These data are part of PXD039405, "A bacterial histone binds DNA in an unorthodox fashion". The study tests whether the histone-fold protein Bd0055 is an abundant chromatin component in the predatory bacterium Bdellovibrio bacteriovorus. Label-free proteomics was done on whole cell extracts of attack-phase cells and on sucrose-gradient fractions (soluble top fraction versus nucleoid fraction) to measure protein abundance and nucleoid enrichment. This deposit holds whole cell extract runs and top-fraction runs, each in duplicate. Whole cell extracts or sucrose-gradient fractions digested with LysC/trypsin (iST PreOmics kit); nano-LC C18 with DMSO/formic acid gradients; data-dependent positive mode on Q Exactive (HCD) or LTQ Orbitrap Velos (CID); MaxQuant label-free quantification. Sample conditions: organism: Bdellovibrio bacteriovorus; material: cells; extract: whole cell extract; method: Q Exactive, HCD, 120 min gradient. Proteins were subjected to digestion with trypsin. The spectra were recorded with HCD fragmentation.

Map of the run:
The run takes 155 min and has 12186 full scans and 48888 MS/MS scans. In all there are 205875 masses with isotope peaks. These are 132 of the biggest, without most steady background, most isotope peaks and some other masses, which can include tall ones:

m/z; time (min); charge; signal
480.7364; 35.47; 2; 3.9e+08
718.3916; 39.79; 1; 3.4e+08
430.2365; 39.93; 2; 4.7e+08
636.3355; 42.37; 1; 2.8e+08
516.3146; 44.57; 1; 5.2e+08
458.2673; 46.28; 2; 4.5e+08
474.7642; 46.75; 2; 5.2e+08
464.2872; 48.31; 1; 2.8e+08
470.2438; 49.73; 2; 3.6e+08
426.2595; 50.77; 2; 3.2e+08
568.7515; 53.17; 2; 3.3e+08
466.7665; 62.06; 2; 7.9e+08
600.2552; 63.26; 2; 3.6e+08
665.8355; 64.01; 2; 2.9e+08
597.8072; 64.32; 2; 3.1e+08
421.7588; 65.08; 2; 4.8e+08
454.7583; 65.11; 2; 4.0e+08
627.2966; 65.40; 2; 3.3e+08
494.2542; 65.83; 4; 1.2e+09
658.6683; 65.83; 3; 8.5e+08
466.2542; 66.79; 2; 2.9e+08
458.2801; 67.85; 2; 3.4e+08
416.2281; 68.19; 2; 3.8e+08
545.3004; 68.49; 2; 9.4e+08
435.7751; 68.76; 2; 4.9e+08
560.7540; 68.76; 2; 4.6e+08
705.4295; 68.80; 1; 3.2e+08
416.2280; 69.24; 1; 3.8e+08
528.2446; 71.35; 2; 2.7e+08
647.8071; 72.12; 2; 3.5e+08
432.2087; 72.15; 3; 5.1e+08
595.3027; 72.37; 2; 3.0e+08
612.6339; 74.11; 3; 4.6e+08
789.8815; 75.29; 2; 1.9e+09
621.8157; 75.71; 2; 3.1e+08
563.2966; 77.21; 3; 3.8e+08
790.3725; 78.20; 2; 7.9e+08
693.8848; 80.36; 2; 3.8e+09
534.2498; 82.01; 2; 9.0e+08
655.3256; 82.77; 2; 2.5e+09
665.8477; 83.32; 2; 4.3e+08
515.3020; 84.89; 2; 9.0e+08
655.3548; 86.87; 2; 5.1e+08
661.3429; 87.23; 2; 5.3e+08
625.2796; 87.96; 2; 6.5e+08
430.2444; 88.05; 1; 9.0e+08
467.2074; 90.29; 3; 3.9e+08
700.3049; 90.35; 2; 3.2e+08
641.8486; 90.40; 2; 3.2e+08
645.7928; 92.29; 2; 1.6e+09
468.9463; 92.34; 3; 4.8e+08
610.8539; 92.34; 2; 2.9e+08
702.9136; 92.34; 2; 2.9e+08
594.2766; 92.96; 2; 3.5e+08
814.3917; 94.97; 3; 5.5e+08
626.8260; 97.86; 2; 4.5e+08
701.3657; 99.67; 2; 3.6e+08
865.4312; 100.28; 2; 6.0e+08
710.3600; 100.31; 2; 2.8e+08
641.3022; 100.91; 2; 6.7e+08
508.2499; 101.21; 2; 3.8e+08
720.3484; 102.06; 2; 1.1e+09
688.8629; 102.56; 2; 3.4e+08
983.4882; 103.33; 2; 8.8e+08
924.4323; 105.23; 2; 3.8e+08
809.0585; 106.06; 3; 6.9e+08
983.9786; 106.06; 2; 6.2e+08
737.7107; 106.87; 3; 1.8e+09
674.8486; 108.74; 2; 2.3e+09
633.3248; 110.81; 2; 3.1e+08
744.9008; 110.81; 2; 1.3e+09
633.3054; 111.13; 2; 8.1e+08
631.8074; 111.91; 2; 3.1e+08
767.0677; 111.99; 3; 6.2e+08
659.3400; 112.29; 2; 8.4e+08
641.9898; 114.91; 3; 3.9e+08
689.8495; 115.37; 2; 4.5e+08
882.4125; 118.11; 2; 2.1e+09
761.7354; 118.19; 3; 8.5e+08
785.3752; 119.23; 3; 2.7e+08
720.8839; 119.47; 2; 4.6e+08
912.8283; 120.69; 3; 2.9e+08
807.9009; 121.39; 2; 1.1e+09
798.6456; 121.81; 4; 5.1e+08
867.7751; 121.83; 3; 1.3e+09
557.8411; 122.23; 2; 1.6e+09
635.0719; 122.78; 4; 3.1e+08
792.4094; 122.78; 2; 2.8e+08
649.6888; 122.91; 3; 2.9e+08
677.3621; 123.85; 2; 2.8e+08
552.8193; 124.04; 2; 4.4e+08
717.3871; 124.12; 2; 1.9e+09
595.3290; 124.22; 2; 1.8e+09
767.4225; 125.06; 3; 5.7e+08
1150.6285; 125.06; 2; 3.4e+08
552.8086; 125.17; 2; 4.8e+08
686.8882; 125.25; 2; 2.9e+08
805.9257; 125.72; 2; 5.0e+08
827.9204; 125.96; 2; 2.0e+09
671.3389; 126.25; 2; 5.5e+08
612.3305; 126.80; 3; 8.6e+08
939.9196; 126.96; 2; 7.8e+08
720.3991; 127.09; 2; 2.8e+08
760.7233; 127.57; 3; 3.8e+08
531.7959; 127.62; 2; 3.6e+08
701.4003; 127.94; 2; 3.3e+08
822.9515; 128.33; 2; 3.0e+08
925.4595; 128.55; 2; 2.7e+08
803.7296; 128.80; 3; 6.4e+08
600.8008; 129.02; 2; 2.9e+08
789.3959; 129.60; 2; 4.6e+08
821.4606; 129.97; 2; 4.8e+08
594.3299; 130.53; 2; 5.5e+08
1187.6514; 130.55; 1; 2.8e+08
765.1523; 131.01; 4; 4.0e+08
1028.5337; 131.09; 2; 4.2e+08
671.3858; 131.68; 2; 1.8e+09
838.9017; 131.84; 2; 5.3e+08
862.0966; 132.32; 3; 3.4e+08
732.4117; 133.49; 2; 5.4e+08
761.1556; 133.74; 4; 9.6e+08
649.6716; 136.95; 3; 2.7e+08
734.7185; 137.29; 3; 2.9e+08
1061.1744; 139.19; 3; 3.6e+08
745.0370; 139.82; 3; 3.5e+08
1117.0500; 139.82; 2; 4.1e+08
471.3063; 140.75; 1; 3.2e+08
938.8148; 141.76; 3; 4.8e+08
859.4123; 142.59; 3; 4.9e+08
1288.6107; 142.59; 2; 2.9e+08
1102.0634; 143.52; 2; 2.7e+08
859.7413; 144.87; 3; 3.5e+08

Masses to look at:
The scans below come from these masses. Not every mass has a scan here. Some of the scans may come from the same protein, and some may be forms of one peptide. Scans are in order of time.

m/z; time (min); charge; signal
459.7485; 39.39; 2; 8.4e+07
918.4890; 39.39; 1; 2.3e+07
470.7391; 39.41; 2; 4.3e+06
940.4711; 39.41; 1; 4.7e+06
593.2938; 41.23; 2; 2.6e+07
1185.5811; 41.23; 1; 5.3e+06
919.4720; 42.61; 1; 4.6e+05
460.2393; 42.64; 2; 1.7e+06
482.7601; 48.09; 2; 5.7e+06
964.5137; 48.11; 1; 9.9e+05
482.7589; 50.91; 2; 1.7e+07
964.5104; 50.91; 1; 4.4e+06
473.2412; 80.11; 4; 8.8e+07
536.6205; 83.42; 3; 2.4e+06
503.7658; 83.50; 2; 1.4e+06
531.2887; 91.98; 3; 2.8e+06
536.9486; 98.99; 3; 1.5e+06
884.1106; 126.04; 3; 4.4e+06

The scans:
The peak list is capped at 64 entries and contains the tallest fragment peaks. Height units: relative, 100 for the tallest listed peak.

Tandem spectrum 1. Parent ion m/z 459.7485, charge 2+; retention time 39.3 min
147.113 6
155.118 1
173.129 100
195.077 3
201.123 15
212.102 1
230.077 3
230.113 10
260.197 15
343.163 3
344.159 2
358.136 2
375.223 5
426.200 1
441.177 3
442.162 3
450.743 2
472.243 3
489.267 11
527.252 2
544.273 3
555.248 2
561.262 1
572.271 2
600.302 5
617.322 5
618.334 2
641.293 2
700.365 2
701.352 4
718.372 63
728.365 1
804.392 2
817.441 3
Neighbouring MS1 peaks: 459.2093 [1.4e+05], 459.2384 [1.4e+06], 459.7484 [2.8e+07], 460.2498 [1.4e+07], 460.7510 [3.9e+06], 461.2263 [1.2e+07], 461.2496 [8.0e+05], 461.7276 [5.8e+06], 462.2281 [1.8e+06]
Shortlist: {"TVTQNDLK": "99%"}
Source protein: Alkyl hydroperoxide reductase C (ahpC, Q6MK92)
Peak annotations:
147.113  y1
173.129  a2
201.123  b2
212.102  int. TQ-H2O
230.077  int. ND
230.113  int. TQ
260.197  y2
343.163  int. NDL
344.159  int. TQN
358.136  int. QND
375.223  y3
450.743  p-H2O++
472.243  y4-NH3
489.267  y4
544.273  b5
600.302  y5-NH3
617.322  y5
641.293  b6-H2O
700.365  y6-H2O
701.352  y6-NH3
718.372  y6
817.441  y7

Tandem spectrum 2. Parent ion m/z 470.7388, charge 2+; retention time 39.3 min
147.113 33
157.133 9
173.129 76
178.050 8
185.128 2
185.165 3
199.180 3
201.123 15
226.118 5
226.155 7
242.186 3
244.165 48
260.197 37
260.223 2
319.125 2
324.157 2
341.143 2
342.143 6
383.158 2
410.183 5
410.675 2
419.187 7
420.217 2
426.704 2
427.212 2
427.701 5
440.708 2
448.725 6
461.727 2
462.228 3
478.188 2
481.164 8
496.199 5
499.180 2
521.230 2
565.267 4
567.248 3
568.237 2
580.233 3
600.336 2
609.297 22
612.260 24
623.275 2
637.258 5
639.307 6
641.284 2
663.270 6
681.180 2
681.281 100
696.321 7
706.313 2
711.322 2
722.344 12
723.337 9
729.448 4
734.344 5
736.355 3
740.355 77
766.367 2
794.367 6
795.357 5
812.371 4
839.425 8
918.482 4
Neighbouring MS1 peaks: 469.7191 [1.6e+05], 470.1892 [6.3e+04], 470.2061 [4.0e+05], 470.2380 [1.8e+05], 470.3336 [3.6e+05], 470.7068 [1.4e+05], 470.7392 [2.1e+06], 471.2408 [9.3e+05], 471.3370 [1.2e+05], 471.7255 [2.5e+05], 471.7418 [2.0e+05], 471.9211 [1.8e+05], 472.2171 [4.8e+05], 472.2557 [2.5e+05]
Relative to scan 1, the neutral mass is about 21.98 Da heavier. The peaks in common include scan 1's b2, y1 and y2. Shifted by that mass: that scan's y5 to 639.307, y6 to 740.355, y7 to 839.425.
Shortlist: {"TVTQNDLK with a sodium ion in place of a proton (+21.982 Da) (unlocalised)": "90%"}
Source protein: Alkyl hydroperoxide reductase C (ahpC, Q6MK92)
Peak annotations:
147.113  y1
173.129  a2
201.123  b2
242.186  y2-H2O
260.197  y2
420.217  y7++
462.228  p-NH3++
481.164  int. TQND[Cation:Na]
639.307  y5
663.270  b6-H2O
681.281  b6
722.344  y6-H2O
740.355  y6
766.367  a7
794.367  b7
839.425  y7

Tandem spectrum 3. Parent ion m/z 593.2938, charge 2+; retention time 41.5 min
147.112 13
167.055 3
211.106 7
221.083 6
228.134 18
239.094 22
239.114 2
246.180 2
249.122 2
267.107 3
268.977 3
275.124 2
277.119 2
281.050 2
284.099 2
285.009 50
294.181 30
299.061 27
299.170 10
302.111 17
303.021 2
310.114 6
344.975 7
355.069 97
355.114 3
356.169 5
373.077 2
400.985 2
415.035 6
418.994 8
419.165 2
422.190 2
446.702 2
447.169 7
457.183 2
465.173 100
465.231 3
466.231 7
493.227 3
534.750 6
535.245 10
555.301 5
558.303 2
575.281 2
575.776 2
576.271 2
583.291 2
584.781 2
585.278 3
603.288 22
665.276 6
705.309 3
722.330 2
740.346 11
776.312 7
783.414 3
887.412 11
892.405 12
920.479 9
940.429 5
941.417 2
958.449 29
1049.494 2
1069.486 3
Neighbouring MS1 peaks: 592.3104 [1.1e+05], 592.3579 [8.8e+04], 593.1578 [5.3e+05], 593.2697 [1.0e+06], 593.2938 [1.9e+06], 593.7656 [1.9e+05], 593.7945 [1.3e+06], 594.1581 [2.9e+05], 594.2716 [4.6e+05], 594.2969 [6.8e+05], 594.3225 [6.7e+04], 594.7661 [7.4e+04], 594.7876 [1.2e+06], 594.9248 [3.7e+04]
Shortlist: {"VQAFHHGDFK": "99%"}
Source protein: Alkyl hydroperoxide reductase C (ahpC, Q6MK92)
Peak annotations:
147.112  y1
211.106  b2-NH3
228.134  b2
294.181  y2
299.170  b3
310.114  int. HGD
356.169  int. AFH
422.190  int. FHH
446.702  b8++
447.169  int. HHGD
457.183  int. HGDF
466.231  y4
493.227  int. AFHH
534.750  y9-H2O++
535.245  y9-NH3++
555.301  a5
583.291  b5
584.781  p-NH3++
585.278  y5-H2O
603.288  y5
722.330  y6-H2O
740.346  y6
887.412  y7
892.405  b8
941.417  y8-NH3
958.449  y8
1069.486  y9-NH3

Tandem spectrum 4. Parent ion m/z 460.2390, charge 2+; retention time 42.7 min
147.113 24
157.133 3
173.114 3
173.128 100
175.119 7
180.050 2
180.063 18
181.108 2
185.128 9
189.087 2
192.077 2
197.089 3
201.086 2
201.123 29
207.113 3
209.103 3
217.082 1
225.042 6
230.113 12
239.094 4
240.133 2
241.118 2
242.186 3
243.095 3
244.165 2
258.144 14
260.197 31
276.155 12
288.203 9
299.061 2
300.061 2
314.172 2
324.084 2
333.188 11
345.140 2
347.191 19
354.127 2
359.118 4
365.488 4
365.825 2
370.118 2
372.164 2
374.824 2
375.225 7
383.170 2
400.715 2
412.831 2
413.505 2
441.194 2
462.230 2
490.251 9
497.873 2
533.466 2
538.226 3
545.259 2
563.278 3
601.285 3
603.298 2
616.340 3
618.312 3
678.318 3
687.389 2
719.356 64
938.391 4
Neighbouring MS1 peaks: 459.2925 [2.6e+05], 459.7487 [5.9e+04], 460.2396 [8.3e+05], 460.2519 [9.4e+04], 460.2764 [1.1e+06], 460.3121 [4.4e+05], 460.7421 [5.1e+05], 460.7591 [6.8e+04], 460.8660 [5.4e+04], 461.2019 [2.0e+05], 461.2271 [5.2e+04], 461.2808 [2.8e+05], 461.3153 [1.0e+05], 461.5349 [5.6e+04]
Against scan 1, this peptide measures about 0.98 Da heavier. Shared peaks include that scan's b2, y1, y2 and y3. Shifted by that mass: scan 1's b5 to 545.259, y4 to 490.251, y5 to 618.312, y6 to 719.356.
Shortlist: {"TVTQN[Deamidated]DLK": "99%"}
Source protein: Alkyl hydroperoxide reductase C (ahpC, Q6MK92)
Peak annotations:
147.113  y1
173.128  a2
201.123  b2
230.113  int. TQ
242.186  y2-H2O
260.197  y2
345.140  int. TQN[Deamidated]
359.118  int. QN[Deamidated]D
375.225  y3
400.715  y7-H2O++
490.251  y4
545.259  b5
601.285  y5-NH3
618.312  y5
719.356  y6

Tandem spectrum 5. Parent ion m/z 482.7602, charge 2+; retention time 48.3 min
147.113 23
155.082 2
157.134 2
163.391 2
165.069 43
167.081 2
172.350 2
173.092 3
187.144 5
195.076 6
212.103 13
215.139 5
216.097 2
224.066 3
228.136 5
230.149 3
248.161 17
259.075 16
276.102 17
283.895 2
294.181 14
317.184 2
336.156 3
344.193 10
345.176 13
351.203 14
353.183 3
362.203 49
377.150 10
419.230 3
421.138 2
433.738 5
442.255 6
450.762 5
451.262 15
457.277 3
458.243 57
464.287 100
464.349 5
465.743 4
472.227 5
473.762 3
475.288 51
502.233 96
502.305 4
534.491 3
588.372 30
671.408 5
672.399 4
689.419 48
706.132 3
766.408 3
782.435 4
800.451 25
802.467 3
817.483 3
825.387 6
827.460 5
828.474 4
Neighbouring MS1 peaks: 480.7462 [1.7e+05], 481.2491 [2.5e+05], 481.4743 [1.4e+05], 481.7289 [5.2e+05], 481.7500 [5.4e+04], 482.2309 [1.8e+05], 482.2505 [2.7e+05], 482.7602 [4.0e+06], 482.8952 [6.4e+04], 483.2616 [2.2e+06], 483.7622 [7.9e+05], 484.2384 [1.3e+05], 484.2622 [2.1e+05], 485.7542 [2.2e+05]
Shortlist: {"M[Oxidation]QTIINTK": "99%"}
Source protein: Alkyl hydroperoxide reductase C (ahpC, Q6MK92)
Peak annotations:
147.113  y1
187.144  int. TI-CO
212.103  b2-CH4SO
215.139  int. TI
216.097  int. NT
228.136  int. IN
230.149  y2-H2O
248.161  y2
259.075  b2-NH3
276.102  b2
344.193  y3-H2O
345.176  y3-NH3
362.203  y3
377.150  b3
450.762  p-CH4SO++
457.277  y4-H2O
472.227  b4-H2O
475.288  y4
588.372  y5
671.408  y6-H2O
672.399  y6-NH3
689.419  y6
800.451  y7-NH3
817.483  y7

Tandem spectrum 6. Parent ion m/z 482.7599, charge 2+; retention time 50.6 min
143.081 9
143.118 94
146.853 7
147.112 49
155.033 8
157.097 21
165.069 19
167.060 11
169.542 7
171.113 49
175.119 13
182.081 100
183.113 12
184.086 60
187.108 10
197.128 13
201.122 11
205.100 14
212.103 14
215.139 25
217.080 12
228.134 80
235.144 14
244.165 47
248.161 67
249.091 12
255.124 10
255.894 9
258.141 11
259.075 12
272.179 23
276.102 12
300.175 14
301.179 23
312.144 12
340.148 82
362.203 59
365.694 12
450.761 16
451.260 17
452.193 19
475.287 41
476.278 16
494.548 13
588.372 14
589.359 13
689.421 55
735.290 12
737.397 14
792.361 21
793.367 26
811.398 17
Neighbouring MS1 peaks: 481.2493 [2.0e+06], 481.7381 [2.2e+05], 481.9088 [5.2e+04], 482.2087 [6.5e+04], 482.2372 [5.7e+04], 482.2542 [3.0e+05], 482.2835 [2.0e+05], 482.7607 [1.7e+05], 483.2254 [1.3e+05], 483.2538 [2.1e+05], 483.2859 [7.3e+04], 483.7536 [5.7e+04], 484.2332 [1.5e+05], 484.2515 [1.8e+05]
Same precursor as scan 5, but 2 min later. Recurring here: that scan's b2, y1, y2, y3, y4, y5 and y6.
Shortlist: {"M[Oxidation]QTIINTK": "99%"}
Source protein: Alkyl hydroperoxide reductase C (ahpC, Q6MK92)
Peak annotations:
147.112  y1
212.103  b2-CH4SO
248.161  y2
259.075  b2-NH3
276.102  b2
362.203  y3
450.761  p-CH4SO++
451.260  p-CH4SO++ isotope
475.287  y4
588.372  y5
689.421  y6

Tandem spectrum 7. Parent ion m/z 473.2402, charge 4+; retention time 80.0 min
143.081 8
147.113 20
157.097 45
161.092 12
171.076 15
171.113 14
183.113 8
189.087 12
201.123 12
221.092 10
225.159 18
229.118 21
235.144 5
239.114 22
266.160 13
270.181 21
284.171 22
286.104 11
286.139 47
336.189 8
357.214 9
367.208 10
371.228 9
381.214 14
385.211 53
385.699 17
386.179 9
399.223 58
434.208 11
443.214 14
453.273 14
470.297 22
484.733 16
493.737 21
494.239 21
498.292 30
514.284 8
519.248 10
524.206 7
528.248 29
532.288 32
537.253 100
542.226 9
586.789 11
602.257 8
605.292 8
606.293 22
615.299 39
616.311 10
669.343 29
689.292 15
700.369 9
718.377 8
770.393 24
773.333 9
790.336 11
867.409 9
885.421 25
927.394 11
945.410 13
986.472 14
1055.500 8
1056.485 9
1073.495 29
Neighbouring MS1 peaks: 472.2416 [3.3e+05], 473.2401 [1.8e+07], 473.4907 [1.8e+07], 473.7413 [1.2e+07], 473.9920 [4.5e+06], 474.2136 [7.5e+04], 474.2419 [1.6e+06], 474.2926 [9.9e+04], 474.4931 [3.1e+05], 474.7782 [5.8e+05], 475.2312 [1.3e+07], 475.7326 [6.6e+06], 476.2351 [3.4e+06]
Shortlist: {"IGVEVYGVSTDTHFTHK": "50%", "LGVEVYGVSTDTHFTHK": "50%"}
Source protein: Alkyl hydroperoxide reductase C (ahpC, Q6MK92)
Peak annotations for the leading candidate:
147.113  y1
157.097  int. GV
161.092  int. ST-CO
171.076  int. ST-H2O
171.113  b2
189.087  int. ST
201.123  int. VE-CO
221.092  int. YG
229.118  int. VE
239.114  int. TH
266.160  y2-H2O
270.181  b3
284.171  y2
286.139  int. GVE
367.208  y3-H2O
371.228  a4
381.214  b4-H2O
385.699  y6++
386.179  int. THF
399.223  b4
434.208  y7-H2O++
443.214  y7++
470.297  a5
484.733  y8-H2O++
493.737  y8++
494.239  y8++ isotope
498.292  b5
528.248  y9-H2O++
532.288  y4
537.253  y9++
586.789  y10++
606.293  y11-H2O++
615.299  y11++
669.343  y5
700.369  b7-H2O
718.377  b7
770.393  y6
867.409  y7-H2O
885.421  y7
986.472  y8
1073.495  y9

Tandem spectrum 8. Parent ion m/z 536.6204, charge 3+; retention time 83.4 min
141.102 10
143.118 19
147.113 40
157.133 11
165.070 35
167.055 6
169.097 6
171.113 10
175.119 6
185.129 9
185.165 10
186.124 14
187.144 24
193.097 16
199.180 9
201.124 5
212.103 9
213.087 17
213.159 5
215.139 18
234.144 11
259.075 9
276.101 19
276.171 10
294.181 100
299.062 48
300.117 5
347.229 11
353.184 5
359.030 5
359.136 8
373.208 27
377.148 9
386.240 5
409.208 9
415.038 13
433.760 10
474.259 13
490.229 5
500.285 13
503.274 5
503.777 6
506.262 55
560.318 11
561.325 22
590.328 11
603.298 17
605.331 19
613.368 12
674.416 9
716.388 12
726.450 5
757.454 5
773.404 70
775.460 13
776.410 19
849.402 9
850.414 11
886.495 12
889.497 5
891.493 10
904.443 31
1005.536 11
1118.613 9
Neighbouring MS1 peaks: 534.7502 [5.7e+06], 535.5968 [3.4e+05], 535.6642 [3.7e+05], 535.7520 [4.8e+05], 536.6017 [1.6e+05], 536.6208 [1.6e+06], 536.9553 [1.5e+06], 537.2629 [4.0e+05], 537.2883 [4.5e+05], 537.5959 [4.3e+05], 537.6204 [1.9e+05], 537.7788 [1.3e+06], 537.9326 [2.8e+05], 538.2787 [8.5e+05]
Relative to scan 5, the neutral mass is about 643.33 Da heavier. Recurring here: that scan's b2, b3 and y1. Shifted by that mass: that scan's y2 to 891.493 (y7 here), y3 to 1005.536 (y8 here), y4 to 1118.613 (y9 here).
Shortlist: {"M[Oxidation]QTIINTK[Carbamidomethyl]VPDFK": "75%"}
Source protein: Alkyl hydroperoxide reductase C (ahpC, Q6MK92), if the peptide is right
Peak annotations:
147.113  y1
212.103  b2-CH4SO
259.075  b2-NH3
276.101  b2
276.171  y2-H2O
294.181  y2
359.136  b3-H2O
377.148  b3
386.240  int. TK[Carbamidomethyl]V
409.208  y3
490.229  b4
500.285  int. NTK[Carbamidomethyl]V
503.274  y8++
503.777  y8++ isotope
506.262  y4
605.331  y5
891.493  y7
1005.536  y8
1118.613  y9

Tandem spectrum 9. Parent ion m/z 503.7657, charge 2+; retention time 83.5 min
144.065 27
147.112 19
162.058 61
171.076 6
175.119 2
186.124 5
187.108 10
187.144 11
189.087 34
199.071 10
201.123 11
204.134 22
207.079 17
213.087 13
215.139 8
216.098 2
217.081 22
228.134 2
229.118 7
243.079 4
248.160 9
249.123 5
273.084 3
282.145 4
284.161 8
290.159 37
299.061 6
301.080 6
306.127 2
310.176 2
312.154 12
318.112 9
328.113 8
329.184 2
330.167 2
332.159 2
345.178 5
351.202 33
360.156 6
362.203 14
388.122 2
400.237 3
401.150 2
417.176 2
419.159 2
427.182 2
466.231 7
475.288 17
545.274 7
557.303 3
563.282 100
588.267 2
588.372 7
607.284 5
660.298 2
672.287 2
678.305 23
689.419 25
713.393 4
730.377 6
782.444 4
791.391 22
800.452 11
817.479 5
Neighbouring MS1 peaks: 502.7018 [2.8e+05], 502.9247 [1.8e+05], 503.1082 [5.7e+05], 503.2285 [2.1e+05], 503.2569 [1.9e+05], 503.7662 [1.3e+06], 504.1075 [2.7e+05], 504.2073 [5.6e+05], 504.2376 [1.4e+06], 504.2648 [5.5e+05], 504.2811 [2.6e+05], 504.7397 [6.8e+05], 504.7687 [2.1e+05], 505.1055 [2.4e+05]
Relative to scan 5, the neutral mass is about 42.01 Da heavier. Shared peaks include scan 5's y1, y2, y3, y4, y5, y6 and y7. Shifted by that mass: scan 5's b2 to 318.112, b3 to 419.159.
Shortlist: {"[Acetyl]-M[Oxidation]QTIINTK": "99%"}
Source protein: Alkyl hydroperoxide reductase C (ahpC, Q6MK92)
Peak annotations:
147.112  y1
162.058  a1
248.160  y2
318.112  b2
329.184  int. INT
345.178  y3-NH3
362.203  y3
400.237  y7-H2O++
401.150  b3-H2O
419.159  b3
475.288  y4
588.372  y5
689.419  y6
800.452  y7-NH3
817.479  y7

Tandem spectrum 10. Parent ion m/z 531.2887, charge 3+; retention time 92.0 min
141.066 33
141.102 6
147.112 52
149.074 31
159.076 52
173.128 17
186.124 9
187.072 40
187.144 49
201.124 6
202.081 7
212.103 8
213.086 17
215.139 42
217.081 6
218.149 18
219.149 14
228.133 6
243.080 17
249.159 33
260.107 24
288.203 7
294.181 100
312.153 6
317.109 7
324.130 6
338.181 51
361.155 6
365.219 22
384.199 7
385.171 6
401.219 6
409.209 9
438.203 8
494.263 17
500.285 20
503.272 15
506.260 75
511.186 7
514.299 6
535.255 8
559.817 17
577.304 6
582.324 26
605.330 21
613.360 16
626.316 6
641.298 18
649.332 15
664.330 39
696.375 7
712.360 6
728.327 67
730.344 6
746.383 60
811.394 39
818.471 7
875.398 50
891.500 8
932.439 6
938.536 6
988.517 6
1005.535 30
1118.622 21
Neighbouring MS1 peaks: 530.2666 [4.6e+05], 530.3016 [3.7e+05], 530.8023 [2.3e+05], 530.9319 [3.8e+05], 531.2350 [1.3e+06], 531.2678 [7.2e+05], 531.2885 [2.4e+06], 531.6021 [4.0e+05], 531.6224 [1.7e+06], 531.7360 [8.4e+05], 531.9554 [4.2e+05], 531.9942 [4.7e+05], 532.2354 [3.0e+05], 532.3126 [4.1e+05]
Shortlist: {"MQTIINTK[Carbamidomethyl]VPDFK": "75%"}
Source protein: Alkyl hydroperoxide reductase C (ahpC, Q6MK92), if the peptide is right
Peak annotations:
147.112  y1
243.080  b2-NH3
260.107  b2
294.181  y2
312.153  int. VPD
361.155  b3
409.209  y3
494.263  b8++
500.285  int. NTK[Carbamidomethyl]V
503.272  y8++
506.260  y4
514.299  int. INTK[Carbamidomethyl]
559.817  y9++
605.330  y5
891.500  y7
988.517  y8-NH3
1005.535  y8
1118.622  y9

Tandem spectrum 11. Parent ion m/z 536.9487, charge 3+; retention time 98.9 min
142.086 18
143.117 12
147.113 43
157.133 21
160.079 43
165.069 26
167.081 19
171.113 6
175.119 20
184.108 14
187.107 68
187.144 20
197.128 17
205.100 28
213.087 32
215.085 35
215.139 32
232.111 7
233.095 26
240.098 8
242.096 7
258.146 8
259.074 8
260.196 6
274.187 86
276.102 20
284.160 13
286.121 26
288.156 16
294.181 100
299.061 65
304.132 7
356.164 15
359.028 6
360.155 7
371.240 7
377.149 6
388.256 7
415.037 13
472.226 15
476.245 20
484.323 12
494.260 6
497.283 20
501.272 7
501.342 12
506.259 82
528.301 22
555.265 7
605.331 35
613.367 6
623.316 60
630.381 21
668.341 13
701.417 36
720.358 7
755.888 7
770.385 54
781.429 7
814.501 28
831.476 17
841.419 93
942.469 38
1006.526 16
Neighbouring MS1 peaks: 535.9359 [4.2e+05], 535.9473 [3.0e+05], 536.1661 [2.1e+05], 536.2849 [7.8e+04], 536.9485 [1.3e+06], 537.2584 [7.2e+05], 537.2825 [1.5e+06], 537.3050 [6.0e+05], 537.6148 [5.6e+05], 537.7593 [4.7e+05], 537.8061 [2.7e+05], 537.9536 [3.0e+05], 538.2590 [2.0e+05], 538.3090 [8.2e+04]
Relative to scan 5, this peptide measures about 644.32 Da heavier. Recurring here: that scan's b2, b3 and y1. Moved by the same mass: scan 5's y3 to 1006.526 (y8 here).
Shortlist: {"M[Oxidation]QTIINTK[Carboxymethyl]VPDFK": "70%"}
Source protein: Alkyl hydroperoxide reductase C (ahpC, Q6MK92), if the peptide is right
Peak annotations:
147.113  y1
259.074  b2-NH3
276.102  b2
294.181  y2
360.155  int. PDF
377.149  b3
472.226  b4-H2O
506.259  y4
605.331  y5
1006.526  y8

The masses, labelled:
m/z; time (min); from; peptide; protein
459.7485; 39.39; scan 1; TVTQNDLK; ahpC
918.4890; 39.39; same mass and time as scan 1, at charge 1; TVTQNDLK; ahpC
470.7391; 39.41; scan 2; TVTQNDLK + a sodium ion in place of a proton (+21.982 Da) (site open); ahpC
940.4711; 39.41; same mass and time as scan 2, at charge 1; TVTQNDLK, carrying a sodium ion in place of a proton (+21.982 Da) at an undetermined site; ahpC
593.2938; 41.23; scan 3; VQAFHHGDFK; ahpC
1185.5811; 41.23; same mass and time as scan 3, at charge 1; VQAFHHGDFK; ahpC
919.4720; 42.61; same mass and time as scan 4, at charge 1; TVTQN[Deamidated]DLK; ahpC
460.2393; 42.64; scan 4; TVTQN[Deamidated]DLK; ahpC
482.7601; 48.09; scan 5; M[Oxidation]QTIINTK; ahpC
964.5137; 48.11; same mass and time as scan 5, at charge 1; M[Oxidation]QTIINTK; ahpC
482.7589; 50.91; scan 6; M[Oxidation]QTIINTK; ahpC
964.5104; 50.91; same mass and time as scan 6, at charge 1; M[Oxidation]QTIINTK; ahpC
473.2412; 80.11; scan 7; IGVEVYGVSTDTHFTHK (I or L uncertain); ahpC
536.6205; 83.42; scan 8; M[Oxidation]QTIINTK[Carbamidomethyl]VPDFK (uncertain); ahpC, if the peptide is right
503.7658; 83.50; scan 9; [Acetyl]-M[Oxidation]QTIINTK; ahpC
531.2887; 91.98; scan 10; MQTIINTK[Carbamidomethyl]VPDFK (uncertain); ahpC, if the peptide is right
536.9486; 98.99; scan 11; M[Oxidation]QTIINTK[Carboxymethyl]VPDFK (uncertain); ahpC, if the peptide is right
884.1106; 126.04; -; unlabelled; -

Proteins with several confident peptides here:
- Scans 1, 2, 3, 4, 5, 6, 7 and 9: 4 peptides of Alkyl hydroperoxide reductase C (ahpC, Q6MK92). These scans cover residues 1-8, 14-31 and 65-81 of its 188 residues. Scans 8, 10 and 11 may belong here too.